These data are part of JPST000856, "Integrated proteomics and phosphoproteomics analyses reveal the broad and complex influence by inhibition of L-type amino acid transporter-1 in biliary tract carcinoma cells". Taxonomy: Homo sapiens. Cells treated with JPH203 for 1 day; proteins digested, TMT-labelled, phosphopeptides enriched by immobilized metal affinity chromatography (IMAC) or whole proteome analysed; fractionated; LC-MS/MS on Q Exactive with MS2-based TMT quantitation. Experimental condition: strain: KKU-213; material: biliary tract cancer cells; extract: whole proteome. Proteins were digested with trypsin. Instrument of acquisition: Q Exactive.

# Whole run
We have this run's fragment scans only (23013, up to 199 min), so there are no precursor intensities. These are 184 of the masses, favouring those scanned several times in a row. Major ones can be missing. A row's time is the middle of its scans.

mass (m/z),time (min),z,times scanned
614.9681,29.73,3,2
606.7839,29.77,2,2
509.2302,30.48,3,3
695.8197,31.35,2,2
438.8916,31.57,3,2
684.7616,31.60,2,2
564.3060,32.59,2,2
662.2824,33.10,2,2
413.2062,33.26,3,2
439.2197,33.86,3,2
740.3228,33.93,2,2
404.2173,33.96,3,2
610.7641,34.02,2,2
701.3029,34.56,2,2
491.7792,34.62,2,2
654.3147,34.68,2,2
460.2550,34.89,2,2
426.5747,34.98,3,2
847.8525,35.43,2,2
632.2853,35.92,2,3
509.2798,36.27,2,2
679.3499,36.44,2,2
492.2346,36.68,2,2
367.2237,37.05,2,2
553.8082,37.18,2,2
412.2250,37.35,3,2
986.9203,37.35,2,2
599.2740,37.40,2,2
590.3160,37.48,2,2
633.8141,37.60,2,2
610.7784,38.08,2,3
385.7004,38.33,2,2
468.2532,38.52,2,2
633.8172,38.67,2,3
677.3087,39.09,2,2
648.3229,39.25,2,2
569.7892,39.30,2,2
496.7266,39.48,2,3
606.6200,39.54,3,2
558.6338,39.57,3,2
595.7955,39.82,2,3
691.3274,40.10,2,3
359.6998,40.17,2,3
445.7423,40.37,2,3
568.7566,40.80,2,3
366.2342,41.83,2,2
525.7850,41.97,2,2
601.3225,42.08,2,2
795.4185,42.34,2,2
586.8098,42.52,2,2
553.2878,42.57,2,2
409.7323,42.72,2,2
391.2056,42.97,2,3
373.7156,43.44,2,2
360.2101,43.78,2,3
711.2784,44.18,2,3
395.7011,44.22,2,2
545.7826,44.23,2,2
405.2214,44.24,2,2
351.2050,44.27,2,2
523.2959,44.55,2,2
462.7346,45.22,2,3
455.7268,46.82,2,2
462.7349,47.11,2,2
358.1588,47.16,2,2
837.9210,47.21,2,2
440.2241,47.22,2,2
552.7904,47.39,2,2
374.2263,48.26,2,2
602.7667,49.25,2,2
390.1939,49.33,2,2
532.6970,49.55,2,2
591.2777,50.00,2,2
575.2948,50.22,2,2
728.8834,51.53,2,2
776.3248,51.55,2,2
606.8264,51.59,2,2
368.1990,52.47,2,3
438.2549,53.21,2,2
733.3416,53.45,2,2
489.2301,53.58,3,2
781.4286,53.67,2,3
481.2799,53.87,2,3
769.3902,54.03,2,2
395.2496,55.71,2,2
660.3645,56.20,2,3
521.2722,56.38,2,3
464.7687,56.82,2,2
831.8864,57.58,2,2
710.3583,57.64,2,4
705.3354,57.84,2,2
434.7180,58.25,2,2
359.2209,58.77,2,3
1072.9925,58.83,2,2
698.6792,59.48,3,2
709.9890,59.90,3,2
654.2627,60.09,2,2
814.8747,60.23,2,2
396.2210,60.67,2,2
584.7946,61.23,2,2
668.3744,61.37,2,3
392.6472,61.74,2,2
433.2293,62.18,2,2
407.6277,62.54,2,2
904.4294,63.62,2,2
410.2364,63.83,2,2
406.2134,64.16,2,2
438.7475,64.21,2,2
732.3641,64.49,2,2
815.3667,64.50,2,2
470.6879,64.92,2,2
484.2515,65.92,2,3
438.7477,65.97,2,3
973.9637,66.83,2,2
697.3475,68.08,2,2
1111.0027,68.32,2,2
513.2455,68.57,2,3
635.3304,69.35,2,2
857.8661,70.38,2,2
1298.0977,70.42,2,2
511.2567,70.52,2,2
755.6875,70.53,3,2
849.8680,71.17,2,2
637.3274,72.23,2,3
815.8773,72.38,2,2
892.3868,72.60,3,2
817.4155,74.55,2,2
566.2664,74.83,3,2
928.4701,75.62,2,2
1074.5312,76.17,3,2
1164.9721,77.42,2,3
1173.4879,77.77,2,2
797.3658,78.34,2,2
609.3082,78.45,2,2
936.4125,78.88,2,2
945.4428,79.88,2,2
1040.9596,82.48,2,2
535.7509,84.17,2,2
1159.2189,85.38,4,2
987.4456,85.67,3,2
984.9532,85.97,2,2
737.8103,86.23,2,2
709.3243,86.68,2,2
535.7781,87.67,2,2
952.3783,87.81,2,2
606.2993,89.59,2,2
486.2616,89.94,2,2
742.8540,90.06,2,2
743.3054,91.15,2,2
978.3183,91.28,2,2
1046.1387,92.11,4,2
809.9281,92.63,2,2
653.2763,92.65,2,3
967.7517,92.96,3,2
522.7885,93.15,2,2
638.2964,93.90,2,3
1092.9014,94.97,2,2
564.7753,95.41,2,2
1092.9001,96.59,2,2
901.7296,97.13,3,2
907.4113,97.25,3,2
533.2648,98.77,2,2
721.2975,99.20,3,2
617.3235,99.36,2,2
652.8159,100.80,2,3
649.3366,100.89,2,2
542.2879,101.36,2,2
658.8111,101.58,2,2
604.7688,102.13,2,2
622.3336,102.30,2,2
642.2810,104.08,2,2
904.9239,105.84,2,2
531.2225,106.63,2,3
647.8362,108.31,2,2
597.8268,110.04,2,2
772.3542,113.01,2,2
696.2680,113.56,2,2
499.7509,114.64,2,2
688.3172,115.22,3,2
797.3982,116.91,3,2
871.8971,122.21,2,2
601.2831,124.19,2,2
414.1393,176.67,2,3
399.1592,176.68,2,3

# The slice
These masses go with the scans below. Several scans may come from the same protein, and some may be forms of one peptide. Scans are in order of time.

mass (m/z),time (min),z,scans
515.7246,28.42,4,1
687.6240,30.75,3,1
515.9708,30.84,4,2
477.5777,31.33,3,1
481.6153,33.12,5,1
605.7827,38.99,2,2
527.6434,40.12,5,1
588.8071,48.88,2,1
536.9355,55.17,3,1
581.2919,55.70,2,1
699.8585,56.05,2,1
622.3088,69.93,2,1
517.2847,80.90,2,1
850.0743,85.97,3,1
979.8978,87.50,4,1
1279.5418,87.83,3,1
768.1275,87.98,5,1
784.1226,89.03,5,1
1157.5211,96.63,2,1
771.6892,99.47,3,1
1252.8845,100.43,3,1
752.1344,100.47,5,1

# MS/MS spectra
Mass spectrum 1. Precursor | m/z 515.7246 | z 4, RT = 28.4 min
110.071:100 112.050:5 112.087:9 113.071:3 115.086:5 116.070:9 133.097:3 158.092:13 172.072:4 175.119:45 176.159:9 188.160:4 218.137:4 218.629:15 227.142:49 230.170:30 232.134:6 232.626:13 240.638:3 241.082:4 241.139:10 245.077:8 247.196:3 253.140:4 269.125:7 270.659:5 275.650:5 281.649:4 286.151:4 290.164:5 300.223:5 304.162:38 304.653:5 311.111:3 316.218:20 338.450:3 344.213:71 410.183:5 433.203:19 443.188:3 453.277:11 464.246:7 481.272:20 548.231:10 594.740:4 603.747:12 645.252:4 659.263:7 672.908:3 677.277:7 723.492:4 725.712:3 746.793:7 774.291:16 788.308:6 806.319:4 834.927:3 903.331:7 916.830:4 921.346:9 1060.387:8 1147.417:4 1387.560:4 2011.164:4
Peaks accounted for: 175.119 y(1)+ +R, 304.162 y(2)+ +E, 433.203 y(3)+ +E, 548.231 y(4)+ +D, 677.277 y(5)+ +E, 806.319 y(6)+ +E, 921.346 y(7)+ +D, 603.747 y(9)++ +ER, 746.793 y(12)++ +GND, 344.213 b(1)+ +(tmt)-N, 481.272 b(2)+ +H, 241.139 b(2)++, 158.092 y(1)-NH3+, 286.151 y(2)-H2O+, 659.263 y(5)-H2O+, 788.308 y(6)-H2O+, 903.331 y(7)-H2O+, 594.740 y(9)-H2O++, 464.246 b(2)-NH3+, 232.134 b(2)-H2O++, 232.626 b(2)-NH3++, 275.650 b(3)-H2O++, 304.653 b(4)-NH3++, 316.218 a(1)+, 453.277 a(2)+, 172.072 int GN, 245.077 int DE, 110.071 imm H, 112.087 imm R-NH3, 230.170 cleaved tag
Candidate peptides: {"(tmt)-NHSGNDERDEEDEER": 0.99}

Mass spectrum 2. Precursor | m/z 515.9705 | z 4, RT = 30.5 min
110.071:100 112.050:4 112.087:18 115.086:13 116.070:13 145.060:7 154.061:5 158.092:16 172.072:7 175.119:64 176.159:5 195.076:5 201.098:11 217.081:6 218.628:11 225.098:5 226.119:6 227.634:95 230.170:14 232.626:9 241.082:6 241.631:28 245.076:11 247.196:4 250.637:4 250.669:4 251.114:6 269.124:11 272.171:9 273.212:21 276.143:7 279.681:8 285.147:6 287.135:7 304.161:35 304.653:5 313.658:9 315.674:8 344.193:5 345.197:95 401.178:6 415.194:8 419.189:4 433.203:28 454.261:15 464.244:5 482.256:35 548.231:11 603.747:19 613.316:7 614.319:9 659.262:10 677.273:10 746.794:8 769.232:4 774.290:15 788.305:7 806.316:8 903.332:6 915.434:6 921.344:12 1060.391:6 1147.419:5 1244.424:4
Against scan 1, the neutral mass is about 0.98 Da heavier. Shared peaks include scan 1's y(2)+, y(3)+, y(4)+, y(5)+, y(6)+, y(7)+, y(9)++ and y(12)++. Shifted by that mass, divided by the ion's charge: that scan's b(1)+ to 345.197, b(2)+ to 482.256, b(2)++ to 241.631.
Peaks accounted for: 175.119 y(1)+ +R, 304.161 y(2)+ +E, 433.203 y(3)+ +E, 548.231 y(4)+ +D, 677.273 y(5)+ +E, 806.316 y(6)+ +E, 921.344 y(7)+ +D, 603.747 y(9)++ +ER, 746.794 y(12)++ +GND, 345.197 b(1)+ +(tmt)-N(deam), 482.256 b(2)+ +H, 241.631 b(2)++, 285.147 b(3)++ +S, 313.658 b(4)++ +G, 419.189 b(9)+++, 158.092 y(1)-NH3+, 287.135 y(2)-NH3+, 415.194 y(3)-H2O+, 659.262 y(5)-H2O+, 788.305 y(6)-H2O+, 903.332 y(7)-H2O+, 464.244 b(2)-H2O+, 232.626 b(2)-H2O++, 276.143 b(3)-H2O++, 304.653 b(4)-H2O++, 454.261 a(2)+, 145.060 int SG, 172.072 int GN, 217.081 int DE-CO, 225.098 int HS, 245.076 int DE, 401.178 int DER, 110.071 imm H, 112.087 imm R-NH3, 230.170 cleaved tag
Candidate peptides: {"(tmt)-N(deam)HSGNDERDEEDEER": 0.99}

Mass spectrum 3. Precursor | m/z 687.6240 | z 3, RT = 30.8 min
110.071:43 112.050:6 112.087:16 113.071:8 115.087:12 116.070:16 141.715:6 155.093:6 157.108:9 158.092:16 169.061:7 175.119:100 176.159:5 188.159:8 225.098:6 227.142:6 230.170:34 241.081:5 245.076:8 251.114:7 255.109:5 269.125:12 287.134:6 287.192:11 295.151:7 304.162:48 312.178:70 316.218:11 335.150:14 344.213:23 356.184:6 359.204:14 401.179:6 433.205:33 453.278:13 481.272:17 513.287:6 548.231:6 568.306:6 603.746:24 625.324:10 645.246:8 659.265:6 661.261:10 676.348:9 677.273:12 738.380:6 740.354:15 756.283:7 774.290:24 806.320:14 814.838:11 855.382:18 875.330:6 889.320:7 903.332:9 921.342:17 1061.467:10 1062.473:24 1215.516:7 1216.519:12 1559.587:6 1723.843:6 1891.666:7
The same neutral mass as scan 2, in a different charge state and at about the same time. A modification may sit on another residue here, which would move the fragments between the two sites. The peaks in common include that scan's y(1)+, y(2)+, y(3)+, y(4)+, y(5)+, y(6)+, y(7)+ and y(9)++.
Peaks accounted for: 175.119 y(1)+ +R, 304.162 y(2)+ +E, 433.205 y(3)+ +E, 548.231 y(4)+ +D, 677.273 y(5)+ +E, 806.320 y(6)+ +E, 921.342 y(7)+ +D, 603.746 y(9)++ +ER, 661.261 y(10)++ +D, 344.213 b(1)+ +(tmt)-N, 481.272 b(2)+ +H, 568.306 b(3)+ +S, 625.324 b(4)+ +G, 740.354 b(5)+ +N(deam), 855.382 b(6)+ +D, 814.838 b(12)++, 157.108 y(1)-H2O+, 158.092 y(1)-NH3+, 287.134 y(2)-NH3+, 659.265 y(5)-H2O+, 903.332 y(7)-H2O+, 316.218 a(1)+, 453.278 a(2)+, 225.098 int HS, 245.076 int DE, 401.179 int DER, 110.071 imm H, 112.087 imm R-NH3, 230.170 cleaved tag
Candidate peptides: {"(tmt)-NHSGN(deam)DERDEEDEER": 0.99}

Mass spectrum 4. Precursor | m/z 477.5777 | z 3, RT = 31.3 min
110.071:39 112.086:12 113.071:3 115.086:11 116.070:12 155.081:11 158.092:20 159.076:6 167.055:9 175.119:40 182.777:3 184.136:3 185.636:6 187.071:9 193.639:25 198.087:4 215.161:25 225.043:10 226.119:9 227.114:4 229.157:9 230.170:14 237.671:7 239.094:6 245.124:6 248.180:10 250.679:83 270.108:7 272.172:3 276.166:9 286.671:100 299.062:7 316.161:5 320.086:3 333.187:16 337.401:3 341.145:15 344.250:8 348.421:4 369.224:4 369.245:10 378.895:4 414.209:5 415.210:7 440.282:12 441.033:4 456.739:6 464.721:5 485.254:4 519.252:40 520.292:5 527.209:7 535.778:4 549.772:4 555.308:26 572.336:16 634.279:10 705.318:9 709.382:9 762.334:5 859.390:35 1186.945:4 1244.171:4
Peaks accounted for: 175.119 y(1)+ +R, 333.187 y(3)+ +AS, 519.252 y(5)+ +GE, 634.279 y(6)+ +D, 705.318 y(7)+ +A, 762.334 y(8)+ +G, 859.390 y(9)+ +P, 193.639 b(1)++ +(tmt)-R, 229.157 b(2)++ +A, 572.336 b(3)+ +D, 286.671 b(3)++, 456.739 b(7)++, 485.254 b(8)++ +G, 549.772 b(9)++ +E, 158.092 y(1)-NH3+, 245.124 y(2)-NH3+, 316.161 y(3)-NH3+, 440.282 b(2)-NH3+, 555.308 b(3)-NH3+, 709.382 b(5)-NH3+, 155.081 int PG, 159.076 int AS, 187.071 int AD, 226.119 int PGA, 270.108 int DPG, 341.145 int ADPG, 527.209 int PGADGE, 112.086 imm R-NH3, 230.170 cleaved tag
Candidate peptides: {"(tmt)-RADPGADGEASR": 0.99}

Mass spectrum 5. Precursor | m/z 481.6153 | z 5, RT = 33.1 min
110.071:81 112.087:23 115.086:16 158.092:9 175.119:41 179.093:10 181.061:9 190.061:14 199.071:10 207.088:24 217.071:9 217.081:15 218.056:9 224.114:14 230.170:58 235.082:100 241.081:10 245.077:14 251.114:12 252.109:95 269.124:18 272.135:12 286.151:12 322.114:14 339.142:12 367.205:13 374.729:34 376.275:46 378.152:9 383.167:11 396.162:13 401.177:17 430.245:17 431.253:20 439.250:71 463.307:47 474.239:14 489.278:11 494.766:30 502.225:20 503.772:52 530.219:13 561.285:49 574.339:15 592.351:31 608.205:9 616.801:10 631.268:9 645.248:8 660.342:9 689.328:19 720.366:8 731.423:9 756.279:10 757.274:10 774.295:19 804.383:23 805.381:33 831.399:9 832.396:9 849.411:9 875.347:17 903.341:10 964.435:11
Peaks accounted for: 376.275 y(1)+ +K(tmt), 463.307 y(2)+ +S, 592.351 y(3)+ +E, 374.729 y(4)++ +R, 439.250 y(5)++ +E, 503.772 y(6)++ +E, 561.285 y(7)++ +D, 252.109 b(2)+ +NH, 339.142 b(3)+ +S, 396.162 b(4)+ +G, 574.339 y(3)-H2O+, 731.423 y(4)-NH3+, 430.245 y(5)-H2O++, 494.766 y(6)-H2O++, 616.801 y(8)-H2O++, 235.082 b(2)-NH3+, 322.114 b(3)-NH3+, 378.152 b(4)-H2O+, 608.205 b(6)-NH3+, 224.114 a(2)+, 199.071 int ES-H2O, 217.081 int ES, 245.077 int DE, 272.135 int RD, 286.151 int ER, 383.167 int DER-H2O, 401.177 int DER, 502.225 int ERES, 530.219 int ERDE, 110.071 imm H, 112.087 imm R-NH3, 230.170 cleaved tag
Candidate peptides: {"NHSGNDERDEEDEERESK(tmt)": 0.99}

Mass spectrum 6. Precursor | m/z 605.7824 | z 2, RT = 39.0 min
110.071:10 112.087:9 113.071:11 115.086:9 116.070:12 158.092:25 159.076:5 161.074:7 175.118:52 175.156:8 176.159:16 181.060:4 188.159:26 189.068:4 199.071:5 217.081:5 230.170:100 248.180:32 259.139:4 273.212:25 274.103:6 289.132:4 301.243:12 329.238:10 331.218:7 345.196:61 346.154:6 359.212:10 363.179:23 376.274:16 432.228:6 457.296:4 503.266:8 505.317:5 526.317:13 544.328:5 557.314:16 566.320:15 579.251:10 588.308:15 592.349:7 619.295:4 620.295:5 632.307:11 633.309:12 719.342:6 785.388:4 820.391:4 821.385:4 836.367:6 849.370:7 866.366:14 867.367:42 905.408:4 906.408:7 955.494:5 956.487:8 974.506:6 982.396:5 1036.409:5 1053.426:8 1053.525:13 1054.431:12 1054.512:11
Peaks accounted for: 175.118 y(1)+ +R, 363.179 y(3)+ +GM, 579.251 y(5)+ +SE, 866.366 y(8)+ +SAE, 345.196 b(1)+ +(tmt)-N(deam), 432.228 b(2)+ +S, 503.266 b(3)+ +A, 632.307 b(4)+ +E, 719.342 b(5)+ +S, 905.408 b(7)+ +EG, 158.092 y(1)-NH3+, 289.132 y(2)-NH3+, 346.154 y(3)-NH3+, 274.103 int SEG, 112.087 imm R-NH3, 230.170 cleaved tag
Candidate peptides: {"(tmt)-N(deam)SAESEGMR": 0.99}

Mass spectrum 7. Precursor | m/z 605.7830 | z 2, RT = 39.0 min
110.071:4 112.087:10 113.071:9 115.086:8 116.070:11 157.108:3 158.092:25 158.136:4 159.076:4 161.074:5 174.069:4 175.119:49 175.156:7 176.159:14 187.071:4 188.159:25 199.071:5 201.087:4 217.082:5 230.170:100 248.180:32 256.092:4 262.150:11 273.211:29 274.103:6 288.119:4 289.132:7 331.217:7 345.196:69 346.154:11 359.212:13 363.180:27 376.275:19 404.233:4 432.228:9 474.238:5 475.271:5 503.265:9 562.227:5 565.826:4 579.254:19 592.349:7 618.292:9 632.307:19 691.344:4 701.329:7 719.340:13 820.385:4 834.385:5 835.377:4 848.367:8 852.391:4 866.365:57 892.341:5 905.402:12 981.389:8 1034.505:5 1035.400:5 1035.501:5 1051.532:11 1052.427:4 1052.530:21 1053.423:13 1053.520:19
The same precursor as scan 6 and at about the same time. The peaks in common include scan 6's b(3)+, b(4)+, b(5)+, b(7)+, y(1)+, y(3)+, y(5)+ and y(8)+.
Peaks accounted for: 175.119 y(1)+ +R, 363.180 y(3)+ +GM, 579.254 y(5)+ +SE, 866.365 y(8)+ +SAE, 345.196 b(1)+ +(tmt)-N(deam), 432.228 b(2)+ +S, 503.265 b(3)+ +A, 632.307 b(4)+ +E, 719.340 b(5)+ +S, 905.402 b(7)+ +EG, 157.108 y(1)-H2O+, 158.092 y(1)-NH3+, 289.132 y(2)-NH3+, 346.154 y(3)-NH3+, 562.227 y(5)-NH3+, 701.329 b(5)-H2O+, 404.233 a(2)+, 475.271 a(3)+, 691.344 a(5)+, 159.076 int SA, 187.071 int EG, 199.071 int ES-H2O, 201.087 int AE, 217.082 int ES, 256.092 int SEG-H2O, 274.103 int SEG, 288.119 int SAE, 112.087 imm R-NH3, 230.170 cleaved tag
Candidate peptides: {"(tmt)-N(deam)SAESEGMR": 0.99}

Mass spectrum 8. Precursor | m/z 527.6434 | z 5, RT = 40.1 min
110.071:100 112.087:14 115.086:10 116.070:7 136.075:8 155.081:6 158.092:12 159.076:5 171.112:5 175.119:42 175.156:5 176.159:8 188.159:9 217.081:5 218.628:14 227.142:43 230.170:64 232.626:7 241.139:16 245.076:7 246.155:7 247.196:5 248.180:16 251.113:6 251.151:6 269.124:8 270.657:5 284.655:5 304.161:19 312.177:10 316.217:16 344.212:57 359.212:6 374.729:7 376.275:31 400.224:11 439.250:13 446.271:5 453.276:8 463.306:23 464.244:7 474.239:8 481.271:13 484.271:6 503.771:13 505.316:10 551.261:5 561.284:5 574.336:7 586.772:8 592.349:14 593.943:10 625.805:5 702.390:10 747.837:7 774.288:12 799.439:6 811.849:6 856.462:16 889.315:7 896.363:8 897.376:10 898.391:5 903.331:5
Compared with scan 5, this peptide measures about 230.14 Da heavier. Shared peaks include that scan's y(1)+, y(2)+, y(3)+, y(4)++, y(5)++, y(6)++ and y(7)++.
Peaks accounted for: 376.275 y(1)+ +K(tmt), 463.306 y(2)+ +S, 592.349 y(3)+ +E, 374.729 y(4)++ +R, 439.250 y(5)++ +E, 503.771 y(6)++ +E, 561.284 y(7)++ +D, 625.805 y(8)++ +E, 747.837 y(10)++ +DE, 593.943 y(12)+++ +ER, 344.212 b(1)+ +(tmt)-N, 481.271 b(2)+ +H, 241.139 b(2)++, 284.655 b(3)++ +S, 574.336 y(3)-H2O+, 464.244 b(2)-NH3+, 232.626 b(2)-NH3++, 304.161 b(4)-H2O++, 316.217 a(1)+, 453.276 a(2)+, 217.081 int ES, 245.076 int DE, 110.071 imm H, 112.087 imm R-NH3, 230.170 cleaved tag
Candidate peptides: {"(tmt)-NHSGN(deam)DERDEEDEERESK(tmt)": 0.65, "(tmt)-NHSGNDER(cit)DEEDEERESK(tmt)": 0.20}

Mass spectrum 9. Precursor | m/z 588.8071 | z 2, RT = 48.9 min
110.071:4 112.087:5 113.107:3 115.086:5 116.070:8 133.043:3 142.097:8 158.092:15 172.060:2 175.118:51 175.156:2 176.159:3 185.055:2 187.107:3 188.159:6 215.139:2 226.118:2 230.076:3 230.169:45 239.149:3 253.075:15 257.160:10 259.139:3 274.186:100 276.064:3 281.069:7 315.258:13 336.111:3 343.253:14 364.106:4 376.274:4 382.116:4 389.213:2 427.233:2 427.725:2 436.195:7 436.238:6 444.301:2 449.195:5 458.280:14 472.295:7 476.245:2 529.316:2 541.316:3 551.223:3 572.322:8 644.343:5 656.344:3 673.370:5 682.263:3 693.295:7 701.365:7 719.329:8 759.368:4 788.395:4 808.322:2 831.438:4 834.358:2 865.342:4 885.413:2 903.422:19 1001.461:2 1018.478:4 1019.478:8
Peaks accounted for: 175.118 y(1)+ +R, 274.186 y(2)+ +V, 389.213 y(3)+ +D, 476.245 y(4)+ +S, 719.329 y(6)+ +NE, 834.358 y(7)+ +D, 343.253 b(1)+ +(tmt)-I, 458.280 b(2)+ +D, 572.322 b(3)+ +N, 701.365 b(4)+ +E, 788.395 b(5)+ +S, 903.422 b(6)+ +D, 158.092 y(1)-NH3+, 257.160 y(2)-NH3+, 885.413 b(6)-H2O+, 315.258 a(1)+, 673.370 a(4)+, 230.076 int DN, 112.087 imm R-NH3, 230.169 cleaved tag
Candidate peptides: {"(tmt)-IDNESDVR": 0.99}

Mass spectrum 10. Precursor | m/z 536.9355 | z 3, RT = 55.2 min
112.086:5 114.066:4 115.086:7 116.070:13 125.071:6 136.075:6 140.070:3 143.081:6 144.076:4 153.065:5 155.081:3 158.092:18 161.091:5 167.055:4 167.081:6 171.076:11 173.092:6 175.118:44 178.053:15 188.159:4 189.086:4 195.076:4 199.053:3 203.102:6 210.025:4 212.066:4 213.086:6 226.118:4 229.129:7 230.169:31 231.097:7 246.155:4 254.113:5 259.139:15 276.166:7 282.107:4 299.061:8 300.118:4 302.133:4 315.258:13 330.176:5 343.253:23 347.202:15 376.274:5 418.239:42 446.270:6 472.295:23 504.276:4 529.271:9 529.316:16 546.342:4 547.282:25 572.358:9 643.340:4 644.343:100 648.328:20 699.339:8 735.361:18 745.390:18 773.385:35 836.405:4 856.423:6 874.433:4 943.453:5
Peaks accounted for: 175.118 y(1)+ +R, 276.166 y(2)+ +T, 347.202 y(3)+ +A, 418.239 y(4)+ +A, 547.282 y(5)+ +E, 648.328 y(6)+ +T, 735.361 y(7)+ +S, 836.405 y(8)+ +T, 343.253 b(1)+ +(tmt)-I, 472.295 b(2)+ +E, 529.316 b(3)+ +G, 644.343 b(4)+ +D, 773.385 b(5)+ +E, 874.433 b(6)+ +T, 158.092 y(1)-NH3+, 259.139 y(2)-NH3+, 330.176 y(3)-NH3+, 529.271 y(5)-H2O+, 856.423 b(6)-H2O+, 943.453 b(7)-H2O+, 315.258 a(1)+, 745.390 a(5)+, 115.086 int AA-CO, 143.081 int AA, 155.081 int AT-H2O, 161.091 int TS-CO, 171.076 int TS-H2O, 173.092 int AT, 189.086 int TS, 203.102 int ET-CO, 213.086 int ET-H2O, 231.097 int ET, 302.133 int TEA, 112.086 imm R-NH3, 230.169 cleaved tag
Candidate peptides: {"(tmt)-IEGDETSTEAATR": 0.99}

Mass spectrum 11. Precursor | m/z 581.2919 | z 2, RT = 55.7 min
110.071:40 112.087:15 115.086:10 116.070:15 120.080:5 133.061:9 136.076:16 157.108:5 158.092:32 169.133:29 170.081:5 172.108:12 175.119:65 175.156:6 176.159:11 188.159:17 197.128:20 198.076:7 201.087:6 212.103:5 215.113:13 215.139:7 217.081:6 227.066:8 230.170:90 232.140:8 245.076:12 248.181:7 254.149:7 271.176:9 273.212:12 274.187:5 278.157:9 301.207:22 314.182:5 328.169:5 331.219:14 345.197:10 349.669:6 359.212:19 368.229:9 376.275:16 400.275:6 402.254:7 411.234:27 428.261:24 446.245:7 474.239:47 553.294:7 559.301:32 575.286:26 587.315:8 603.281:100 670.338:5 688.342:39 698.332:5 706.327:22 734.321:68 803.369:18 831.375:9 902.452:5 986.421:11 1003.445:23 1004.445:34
Peaks accounted for: 175.119 y(1)+ +R, 232.140 y(2)+ +G, 428.261 y(4)+ +PV, 559.301 y(5)+ +M, 688.342 y(6)+ +E, 803.369 y(7)+ +D, 359.212 b(1)+ +(tmt)-E, 474.239 b(2)+ +D, 603.281 b(3)+ +E, 734.321 b(4)+ +M, 831.375 b(5)+ +P, 157.108 y(1)-H2O+, 158.092 y(1)-NH3+, 215.113 y(2)-NH3+, 314.182 y(3)-NH3+, 411.234 y(4)-NH3+, 670.338 y(6)-H2O+, 331.219 a(1)+, 446.245 a(2)+, 575.286 a(3)+, 706.327 a(4)+, 169.133 int PV-CO, 197.128 int PV, 217.081 int DE-CO, 227.066 int DE-H2O, 245.076 int DE, 254.149 int PVG, 328.169 int MPV, 112.087 imm R-NH3, 230.170 cleaved tag
Candidate peptides: {"(tmt)-EDEMPVGR": 0.99}

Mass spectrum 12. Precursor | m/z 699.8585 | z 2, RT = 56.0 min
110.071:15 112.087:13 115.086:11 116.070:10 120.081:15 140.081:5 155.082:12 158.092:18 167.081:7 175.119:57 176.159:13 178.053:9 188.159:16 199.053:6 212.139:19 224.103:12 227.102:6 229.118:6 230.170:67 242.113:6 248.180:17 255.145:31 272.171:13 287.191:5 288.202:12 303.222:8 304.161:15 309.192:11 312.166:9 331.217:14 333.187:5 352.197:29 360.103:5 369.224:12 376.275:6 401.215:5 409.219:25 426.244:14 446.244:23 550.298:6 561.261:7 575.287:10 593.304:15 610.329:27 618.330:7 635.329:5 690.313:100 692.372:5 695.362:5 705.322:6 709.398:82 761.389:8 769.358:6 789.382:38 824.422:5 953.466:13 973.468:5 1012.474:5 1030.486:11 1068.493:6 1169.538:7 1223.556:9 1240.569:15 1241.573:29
Peaks accounted for: 175.119 y(1)+ +R, 272.171 y(2)+ +P, 369.224 y(3)+ +P, 426.244 y(4)+ +G, 610.329 y(6)+ +PS, 709.398 y(7)+ +V, 824.422 y(8)+ +D, 953.466 y(9)+ +E, 1068.493 y(10)+ +D, 331.217 b(1)+ +(tmt)-T, 446.244 b(2)+ +D, 575.287 b(3)+ +E, 690.313 b(4)+ +D, 789.382 b(5)+ +V, 973.468 b(7)+ +PS, 1030.486 b(8)+ +G, 158.092 y(1)-NH3+, 255.145 y(2)-NH3+, 352.197 y(3)-NH3+, 409.219 y(4)-NH3+, 593.304 y(6)-NH3+, 692.372 y(7)-NH3+, 1012.474 b(8)-H2O+, 303.222 a(1)+, 761.389 a(5)+, 155.082 int GP, 224.103 int PSG-H2O, 242.113 int PSG, 360.103 int DED, 112.087 imm R-NH3, 230.170 cleaved tag
Candidate peptides: {"(tmt)-TDEDVPSGPPR": 0.99}

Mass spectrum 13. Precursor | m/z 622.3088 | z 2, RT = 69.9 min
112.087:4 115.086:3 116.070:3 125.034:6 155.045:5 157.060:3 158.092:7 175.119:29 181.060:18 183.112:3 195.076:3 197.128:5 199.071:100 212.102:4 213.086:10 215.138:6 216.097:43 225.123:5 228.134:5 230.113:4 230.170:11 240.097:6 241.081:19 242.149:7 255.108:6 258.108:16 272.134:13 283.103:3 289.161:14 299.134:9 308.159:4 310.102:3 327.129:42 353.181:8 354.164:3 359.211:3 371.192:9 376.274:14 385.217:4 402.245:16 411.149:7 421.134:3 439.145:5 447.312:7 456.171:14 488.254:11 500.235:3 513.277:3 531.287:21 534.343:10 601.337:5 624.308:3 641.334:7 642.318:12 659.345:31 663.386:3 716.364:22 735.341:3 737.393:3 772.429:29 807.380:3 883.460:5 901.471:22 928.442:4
Peaks accounted for: none made
Candidate peptides: no reliable match

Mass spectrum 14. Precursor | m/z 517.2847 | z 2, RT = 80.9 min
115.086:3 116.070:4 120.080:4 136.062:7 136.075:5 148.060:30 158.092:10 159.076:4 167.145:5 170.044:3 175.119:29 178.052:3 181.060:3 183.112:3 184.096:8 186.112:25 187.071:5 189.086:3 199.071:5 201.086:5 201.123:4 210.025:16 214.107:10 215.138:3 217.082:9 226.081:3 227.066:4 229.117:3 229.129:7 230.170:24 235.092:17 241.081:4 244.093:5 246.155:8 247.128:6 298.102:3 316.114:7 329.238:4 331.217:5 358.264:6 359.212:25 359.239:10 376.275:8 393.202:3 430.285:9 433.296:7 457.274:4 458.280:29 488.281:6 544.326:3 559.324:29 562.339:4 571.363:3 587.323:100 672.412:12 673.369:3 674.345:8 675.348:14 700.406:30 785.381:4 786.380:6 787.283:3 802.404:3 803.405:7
Peaks accounted for: 148.060 y(1)+ +E, 235.092 y(2)+ +S, 675.348 y(6)+, 359.212 b(1)+ +(tmt)-E, 458.280 b(2)+ +V, 587.323 b(3)+ +E, 700.406 b(4)+ +L, 217.082 y(2)-H2O+, 331.217 a(1)+, 430.285 a(2)+, 559.324 a(3)+, 672.412 a(4)+, 201.123 int VE-CO, 229.117 int VE, 230.170 cleaved tag
Candidate peptides: {"(tmt)-EVELVSE": 0.98}

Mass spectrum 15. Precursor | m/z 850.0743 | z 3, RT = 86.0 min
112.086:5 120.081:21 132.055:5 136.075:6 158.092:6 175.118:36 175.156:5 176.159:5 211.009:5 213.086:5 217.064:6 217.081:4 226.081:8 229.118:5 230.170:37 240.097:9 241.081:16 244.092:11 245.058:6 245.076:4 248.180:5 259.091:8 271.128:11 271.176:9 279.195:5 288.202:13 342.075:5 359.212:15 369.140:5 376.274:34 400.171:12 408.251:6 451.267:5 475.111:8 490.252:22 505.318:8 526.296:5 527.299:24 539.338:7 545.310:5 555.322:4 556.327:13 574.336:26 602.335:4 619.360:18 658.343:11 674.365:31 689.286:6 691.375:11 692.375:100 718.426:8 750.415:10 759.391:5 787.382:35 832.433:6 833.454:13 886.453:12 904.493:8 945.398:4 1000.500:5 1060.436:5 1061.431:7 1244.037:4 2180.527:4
Peaks accounted for: 376.274 y(1)+ +K(tmt), 505.318 y(2)+ +E, 619.360 y(3)+ +N, 718.426 y(4)+ +V, 833.454 y(5)+ +D, 904.493 y(6)+ +A, 359.212 b(1)+ +(tmt)-E, 490.252 b(2)+ +M, 658.343 b(4)+ +PA, 787.382 b(5)+ +E, 886.453 b(6)+ +V, 1000.500 b(7)+ +N, 602.335 y(3)-NH3+, 759.391 a(5)+, 230.170 cleaved tag
Candidate peptides: {"(tmt)-EMPAEVNEEEEQADVNEK(tmt)": 0.99}

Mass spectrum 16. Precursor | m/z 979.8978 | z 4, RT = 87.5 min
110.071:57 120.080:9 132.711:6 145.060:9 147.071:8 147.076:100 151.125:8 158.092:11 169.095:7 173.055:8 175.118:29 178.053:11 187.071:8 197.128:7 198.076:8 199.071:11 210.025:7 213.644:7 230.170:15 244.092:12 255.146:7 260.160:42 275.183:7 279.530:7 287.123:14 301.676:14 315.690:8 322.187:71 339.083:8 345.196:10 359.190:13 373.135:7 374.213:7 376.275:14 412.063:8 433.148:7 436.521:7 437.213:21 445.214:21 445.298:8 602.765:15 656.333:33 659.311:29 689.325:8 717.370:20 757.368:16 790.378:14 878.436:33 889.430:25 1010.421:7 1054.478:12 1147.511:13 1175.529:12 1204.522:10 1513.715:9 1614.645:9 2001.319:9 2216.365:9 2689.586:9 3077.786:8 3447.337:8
Peaks accounted for: 147.076 y(1)+ +Q, 260.160 y(2)+ +L, 301.676 b(3)++ +(tmt)-TRD, 717.370 b(4)+ +D, 359.190 b(4)++, 889.430 b(6)+ +GD, 445.214 b(6)++, 1147.511 b(8)+ +EE, 1204.522 b(9)+ +G, 602.765 b(9)++, 659.311 b(10)++ +L, 1614.645 b(25)++, 757.368 b(5)-NH3+, 1513.715 b(12)-H3PO4+, 145.060 int DG-CO, 173.055 int DG, 187.071 int EG, 244.092 int QD, 110.071 imm H, 230.170 cleaved tag
Candidate peptides: {"(tmt)-TRDDGDEEGLLT(ph)HS(ph)EEELEHSQDTDADDGALQ": 0.40, "(tmt)-TRDDGDEEGLLT(ph)HSEEELEHS(ph)QDTDADDGALQ": 0.30, "(tmt)-TRDDGDEEGLLT(ph)HSEEELEHSQDT(ph)DADDGALQ": 0.15}

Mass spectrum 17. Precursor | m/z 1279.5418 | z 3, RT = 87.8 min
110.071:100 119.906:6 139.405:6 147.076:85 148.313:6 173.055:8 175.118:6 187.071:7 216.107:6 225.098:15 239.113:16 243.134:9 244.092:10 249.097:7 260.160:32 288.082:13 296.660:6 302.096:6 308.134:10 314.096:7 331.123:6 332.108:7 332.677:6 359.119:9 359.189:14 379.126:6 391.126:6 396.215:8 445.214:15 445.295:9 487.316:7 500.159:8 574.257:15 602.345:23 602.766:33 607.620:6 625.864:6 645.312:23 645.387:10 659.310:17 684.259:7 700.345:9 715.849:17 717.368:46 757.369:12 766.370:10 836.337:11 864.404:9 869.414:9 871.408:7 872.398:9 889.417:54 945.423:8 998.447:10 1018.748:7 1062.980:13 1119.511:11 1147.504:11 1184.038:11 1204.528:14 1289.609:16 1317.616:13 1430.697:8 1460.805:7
Peaks accounted for: 147.076 y(1)+ +Q, 260.160 y(2)+ +L, 487.316 b(2)+ +(tmt)-TR, 602.345 b(3)+ +D, 717.368 b(4)+ +D, 359.189 b(4)++, 889.417 b(6)+ +GD, 445.214 b(6)++, 1147.504 b(8)+ +EE, 574.257 b(8)++, 1204.528 b(9)+ +G, 602.766 b(9)++, 1317.616 b(10)+ +L, 659.310 b(10)++, 1430.697 b(11)+ +L, 715.849 b(11)++, 243.134 y(2)-NH3+, 700.345 b(4)-NH3+, 757.369 b(5)-NH3+, 871.408 b(6)-H2O+, 872.398 b(6)-NH3+, 869.414 b(14)-H3PO4++, 998.447 b(16)-H3PO4++, 1062.980 b(17)-H3PO4++, 1119.511 b(18)-H3PO4++, 1184.038 b(19)-H3PO4++, 1289.609 a(10)+, 173.055 int DG, 187.071 int EG, 225.098 int HS, 244.092 int QD, 288.082 int DDG, 302.096 int GDE, 314.096 int DTD-H2O, 331.123 int SQD, 332.108 int DTD, 359.119 int ADDG, 110.071 imm H
Candidate peptides: {"(tmt)-TRDDGDEEGLLT(ph)HSEEELEHSQDTDADDGALQ": 0.55, "(tmt)-TRDDGDEEGLLTHS(ph)EEELEHSQDTDADDGALQ": 0.35}

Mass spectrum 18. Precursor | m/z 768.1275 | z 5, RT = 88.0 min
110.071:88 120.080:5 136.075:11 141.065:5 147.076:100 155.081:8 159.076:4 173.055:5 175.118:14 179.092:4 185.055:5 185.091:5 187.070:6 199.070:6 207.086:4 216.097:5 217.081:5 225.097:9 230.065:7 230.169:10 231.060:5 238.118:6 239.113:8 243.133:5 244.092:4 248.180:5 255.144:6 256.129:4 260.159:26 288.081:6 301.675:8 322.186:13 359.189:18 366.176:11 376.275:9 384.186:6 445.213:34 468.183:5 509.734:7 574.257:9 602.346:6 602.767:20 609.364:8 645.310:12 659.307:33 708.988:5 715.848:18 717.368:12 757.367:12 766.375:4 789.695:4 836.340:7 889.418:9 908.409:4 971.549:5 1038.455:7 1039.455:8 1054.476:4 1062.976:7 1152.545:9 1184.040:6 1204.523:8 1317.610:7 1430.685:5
Peaks accounted for: 147.076 y(1)+ +Q, 260.159 y(2)+ +L, 602.346 b(3)+ +(tmt)-TRD, 301.675 b(3)++, 717.368 b(4)+ +D, 359.189 b(4)++, 889.418 b(6)+ +GD, 445.213 b(6)++, 509.734 b(7)++ +E, 574.257 b(8)++ +E, 1204.523 b(9)+ +G, 602.767 b(9)++, 1317.610 b(10)+ +L, 659.307 b(10)++, 1430.685 b(11)+ +L, 715.848 b(11)++, 766.375 b(12)++ +T, 243.133 y(2)-NH3+, 757.367 b(5)-NH3+, 1062.976 b(17)-H3PO4++, 1184.040 b(19)-H3PO4++, 159.076 int EG-CO, 173.055 int DG, 187.070 int EG, 199.070 int DT-H2O, 207.086 int HS-H2O, 216.097 int SQ, 217.081 int DT, 225.097 int HS, 231.060 int DD, 239.113 int TH, 244.092 int QD, 288.081 int DDG, 468.183 int HSQD, 110.071 imm H, 230.169 cleaved tag
Candidate peptides: {"(tmt)-TRDDGDEEGLLTHS(ph)EEELEHSQDTDADDGALQ": 0.50, "(tmt)-TRDDGDEEGLLT(ph)HSEEELEHSQDTDADDGALQ": 0.40}

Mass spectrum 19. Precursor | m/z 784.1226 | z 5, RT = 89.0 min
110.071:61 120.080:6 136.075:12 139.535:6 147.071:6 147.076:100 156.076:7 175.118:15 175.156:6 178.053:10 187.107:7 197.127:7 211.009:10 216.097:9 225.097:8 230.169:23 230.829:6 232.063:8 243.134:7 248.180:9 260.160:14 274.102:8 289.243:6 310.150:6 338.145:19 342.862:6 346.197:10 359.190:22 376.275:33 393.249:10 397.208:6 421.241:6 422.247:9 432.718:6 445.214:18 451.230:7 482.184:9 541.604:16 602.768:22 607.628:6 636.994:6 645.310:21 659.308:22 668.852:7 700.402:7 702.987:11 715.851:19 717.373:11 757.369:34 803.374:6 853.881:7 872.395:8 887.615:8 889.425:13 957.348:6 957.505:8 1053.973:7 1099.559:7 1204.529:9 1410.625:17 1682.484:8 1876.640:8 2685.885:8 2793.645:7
Peaks accounted for: 147.076 y(1)+ +Q, 260.160 y(2)+ +L, 717.373 b(4)+, 359.190 b(4)++, 889.425 b(6)+ +GD, 445.214 b(6)++, 1204.529 b(9)+ +EEG, 602.768 b(9)++, 659.308 b(10)++ +L, 715.851 b(11)++ +L, 243.134 y(2)-NH3+, 757.369 b(5)-NH3+, 872.395 b(6)-NH3+, 216.097 int SQ, 225.097 int HS, 110.071 imm H, 230.169 cleaved tag
Candidate peptides: {"(tmt)-TRDDGDEEGLLT(ph)HS(ph)EEELEHSQDTDADDGALQ": 0.20, "(tmt)-TRDDGDEEGLLT(ph)HSEEELEHS(ph)QDTDADDGALQ": 0.15, "(tmt)-TRDDGDEEGLLT(ph)HSEEELEHSQDT(ph)DADDGALQ": 0.10}

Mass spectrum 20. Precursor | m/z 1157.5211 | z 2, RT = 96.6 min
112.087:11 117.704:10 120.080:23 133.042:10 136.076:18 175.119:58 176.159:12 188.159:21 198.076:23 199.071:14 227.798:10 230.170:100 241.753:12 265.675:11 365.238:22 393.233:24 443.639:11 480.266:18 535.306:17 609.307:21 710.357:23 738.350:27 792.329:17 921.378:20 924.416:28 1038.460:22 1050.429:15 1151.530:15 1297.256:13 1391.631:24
Peaks accounted for: 175.119 y(1)+ +R, 792.329 y(6)+, 921.378 y(7)+ +E, 1050.429 y(8)+ +E, 393.233 b(1)+ +(tmt)-Y, 480.266 b(2)+ +S, 609.307 b(3)+ +E, 738.350 b(4)+ +E, 924.416 b(6)+ +AN(deam), 1038.460 b(7)+ +N, 1151.530 b(8)+ +L, 365.238 a(1)+, 710.357 a(4)+, 112.087 imm R-NH3, 133.042 imm C(cam), 136.076 imm Y, 230.170 cleaved tag
Candidate peptides: {"(tmt)-YSEEAN(deam)NLIEEC(cam)EQAER": 0.90, "(tmt)-YSEEANN(deam)LIEEC(cam)EQAER": 0.05}

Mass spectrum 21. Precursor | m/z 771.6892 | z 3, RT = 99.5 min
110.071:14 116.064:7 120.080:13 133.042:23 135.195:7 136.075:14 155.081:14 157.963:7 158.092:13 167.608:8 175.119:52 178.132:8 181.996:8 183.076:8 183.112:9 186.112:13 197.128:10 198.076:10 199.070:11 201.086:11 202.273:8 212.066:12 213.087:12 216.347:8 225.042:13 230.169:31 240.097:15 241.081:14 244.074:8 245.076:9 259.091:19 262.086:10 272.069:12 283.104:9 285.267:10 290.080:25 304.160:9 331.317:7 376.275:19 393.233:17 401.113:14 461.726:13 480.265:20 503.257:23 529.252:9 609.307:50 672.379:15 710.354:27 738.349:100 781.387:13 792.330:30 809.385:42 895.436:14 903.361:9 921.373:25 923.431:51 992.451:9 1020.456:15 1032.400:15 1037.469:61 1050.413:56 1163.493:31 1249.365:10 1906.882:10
Relative to scan 20, the neutral mass is about 0.98 Da lighter. The peaks in common include that scan's b(1)+, b(2)+, b(3)+, b(4)+, y(1)+, y(6)+, y(7)+ and y(8)+. Shifted by that mass: scan 20's b(6)+ to 923.431, b(7)+ to 1037.469.
Peaks accounted for: 175.119 y(1)+ +R, 304.160 y(2)+ +E, 503.257 y(4)+ +QA, 792.330 y(6)+ +C(cam)E, 921.373 y(7)+ +E, 1050.413 y(8)+ +E, 1163.493 y(9)+ +I, 393.233 b(1)+ +(tmt)-Y, 480.265 b(2)+ +S, 609.307 b(3)+ +E, 738.349 b(4)+ +E, 809.385 b(5)+ +A, 923.431 b(6)+ +N, 1037.469 b(7)+ +N, 158.092 y(1)-NH3+, 903.361 y(7)-H2O+, 1032.400 y(8)-H2O+, 710.354 a(4)+, 781.387 a(5)+, 895.436 a(6)+, 183.076 int EA-H2O, 201.086 int EA, 241.081 int EE-H2O, 259.091 int EE, 262.086 int EC(cam)-CO, 272.069 int EC(cam)-H2O, 290.080 int EC(cam), 133.042 imm C(cam), 136.075 imm Y, 230.169 cleaved tag
Candidate peptides: {"(tmt)-YSEEANNLIEEC(cam)EQAER": 0.99}

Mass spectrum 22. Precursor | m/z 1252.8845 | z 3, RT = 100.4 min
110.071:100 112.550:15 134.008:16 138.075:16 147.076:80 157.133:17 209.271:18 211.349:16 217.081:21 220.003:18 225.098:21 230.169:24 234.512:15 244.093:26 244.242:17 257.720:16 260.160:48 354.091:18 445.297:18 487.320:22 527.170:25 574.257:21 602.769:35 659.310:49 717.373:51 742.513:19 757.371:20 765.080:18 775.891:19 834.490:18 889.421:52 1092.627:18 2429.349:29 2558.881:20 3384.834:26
Peaks accounted for: 147.076 y(1)+ +Q, 260.160 y(2)+ +L, 487.320 b(2)+ +(tmt)-TR, 717.373 b(4)+ +DD, 889.421 b(6)+ +GD, 574.257 b(8)++ +EE, 602.769 b(9)++ +G, 659.310 b(10)++ +L, 757.371 b(5)-NH3+, 217.081 int SE, 225.098 int HS, 244.093 int QD, 110.071 imm H, 230.169 cleaved tag
Candidate peptides: {"(tmt)-TRDDGDEEGLLTHSEEELEHSQDTDADDGALQ": 0.90}

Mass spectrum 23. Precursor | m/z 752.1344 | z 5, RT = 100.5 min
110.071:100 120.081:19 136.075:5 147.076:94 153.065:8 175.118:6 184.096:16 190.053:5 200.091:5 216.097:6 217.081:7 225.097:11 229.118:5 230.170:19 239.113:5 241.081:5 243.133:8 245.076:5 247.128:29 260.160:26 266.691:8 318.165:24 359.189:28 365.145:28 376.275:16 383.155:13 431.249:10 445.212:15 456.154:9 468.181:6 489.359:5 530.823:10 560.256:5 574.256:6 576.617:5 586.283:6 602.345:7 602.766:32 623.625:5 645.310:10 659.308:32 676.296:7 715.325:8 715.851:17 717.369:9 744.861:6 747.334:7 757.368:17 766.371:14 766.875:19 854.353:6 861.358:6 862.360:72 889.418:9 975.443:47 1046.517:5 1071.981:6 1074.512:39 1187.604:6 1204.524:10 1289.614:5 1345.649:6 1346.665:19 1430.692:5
The same neutral mass as scan 22, in a different charge state and at about the same time. The peaks in common include scan 22's b(4)+, b(6)+, b(8)++, b(9)++, b(10)++, y(1)+ and y(2)+.
Peaks accounted for: 147.076 y(1)+ +Q, 260.160 y(2)+ +L, 602.345 b(3)+ +(tmt)-TRD, 717.369 b(4)+ +D, 359.189 b(4)++, 889.418 b(6)+ +GD, 445.212 b(6)++, 574.256 b(8)++ +EE, 1204.524 b(9)+ +G, 602.766 b(9)++, 659.308 b(10)++ +L, 1430.692 b(11)+ +L, 715.851 b(11)++, 766.371 b(12)++ +T, 1071.981 b(17)++, 243.133 y(2)-NH3+, 757.368 b(5)-NH3+, 216.097 int SQ, 217.081 int SE, 225.097 int HS, 239.113 int TH, 245.076 int DE, 468.181 int HSQD, 110.071 imm H, 230.170 cleaved tag, 766.875 b(12)++ iso1
Candidate peptides: {"(tmt)-TRDDGDEEGLLTHSEEELEHSQDTDADDGALQ": 0.90}

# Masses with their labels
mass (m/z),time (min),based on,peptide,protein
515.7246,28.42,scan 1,(tmt)-NHSGNDERDEEDEER,PHF6
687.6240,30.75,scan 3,(tmt)-NHSGN(deam)DERDEEDEER,PHF6
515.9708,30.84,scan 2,(tmt)-N(deam)HSGNDERDEEDEER,PHF6
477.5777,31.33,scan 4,(tmt)-RADPGADGEASR,POLE
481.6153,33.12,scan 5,NHSGNDERDEEDEERESK(tmt),PHF6
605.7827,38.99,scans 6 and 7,(tmt)-N(deam)SAESEGMR,XPNPEP1 (or a close relative)
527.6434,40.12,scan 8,(tmt)-NHSGN(deam)DERDEEDEERESK(tmt) (site uncertain),PHF6
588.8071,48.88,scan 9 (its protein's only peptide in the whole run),(tmt)-IDNESDVR,DLGAP5 (rests on one peptide)
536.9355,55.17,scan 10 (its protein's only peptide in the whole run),(tmt)-IEGDETSTEAATR,POLR2H (rests on one peptide)
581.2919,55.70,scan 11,(tmt)-EDEMPVGR,PTPRF
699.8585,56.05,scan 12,(tmt)-TDEDVPSGPPR,PTPRF
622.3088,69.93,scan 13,unlabelled,-
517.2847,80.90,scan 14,(tmt)-EVELVSE,DKC1
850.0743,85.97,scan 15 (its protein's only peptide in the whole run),(tmt)-EMPAEVNEEEEQADVNEK(tmt),SHROOM3 (rests on one peptide)
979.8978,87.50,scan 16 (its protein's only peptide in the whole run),(tmt)-TRDDGDEEGLLT(ph)HS(ph)EEELEHSQDTDADDGALQ (site uncertain),RALY (rests on one peptide)
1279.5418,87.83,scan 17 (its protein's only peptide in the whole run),(tmt)-TRDDGDEEGLLT(ph)HSEEELEHSQDTDADDGALQ (site uncertain),RALY (rests on one peptide)
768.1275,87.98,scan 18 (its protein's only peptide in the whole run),(tmt)-TRDDGDEEGLLTHS(ph)EEELEHSQDTDADDGALQ (site uncertain),RALY (rests on one peptide)
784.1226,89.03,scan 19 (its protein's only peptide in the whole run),(tmt)-TRDDGDEEGLLT(ph)HS(ph)EEELEHSQDTDADDGALQ (only a guess),"RALY, if the peptide is right (rests on one peptide)"
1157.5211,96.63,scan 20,(tmt)-YSEEAN(deam)NLIEEC(cam)EQAER (site uncertain),ERO1A
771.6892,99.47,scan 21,(tmt)-YSEEANNLIEEC(cam)EQAER,ERO1A
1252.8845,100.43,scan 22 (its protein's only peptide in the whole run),(tmt)-TRDDGDEEGLLTHSEEELEHSQDTDADDGALQ,RALY (rests on one peptide)
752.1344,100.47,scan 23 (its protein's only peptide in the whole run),(tmt)-TRDDGDEEGLLTHSEEELEHSQDTDADDGALQ,RALY (rests on one peptide)

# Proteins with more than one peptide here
- Scans 1, 2, 3, 5 and 8: 2 peptides of PHD finger protein 6 (PHF6, Q8IWS0). These scans cover residues 328-345 of its 365 residues.
- Scans 11 and 12: 2 peptides of Receptor-type tyrosine-protein phosphatase F (PTPRF, P10586). These scans cover residues 275-282 and 703-713 of its 1907 residues.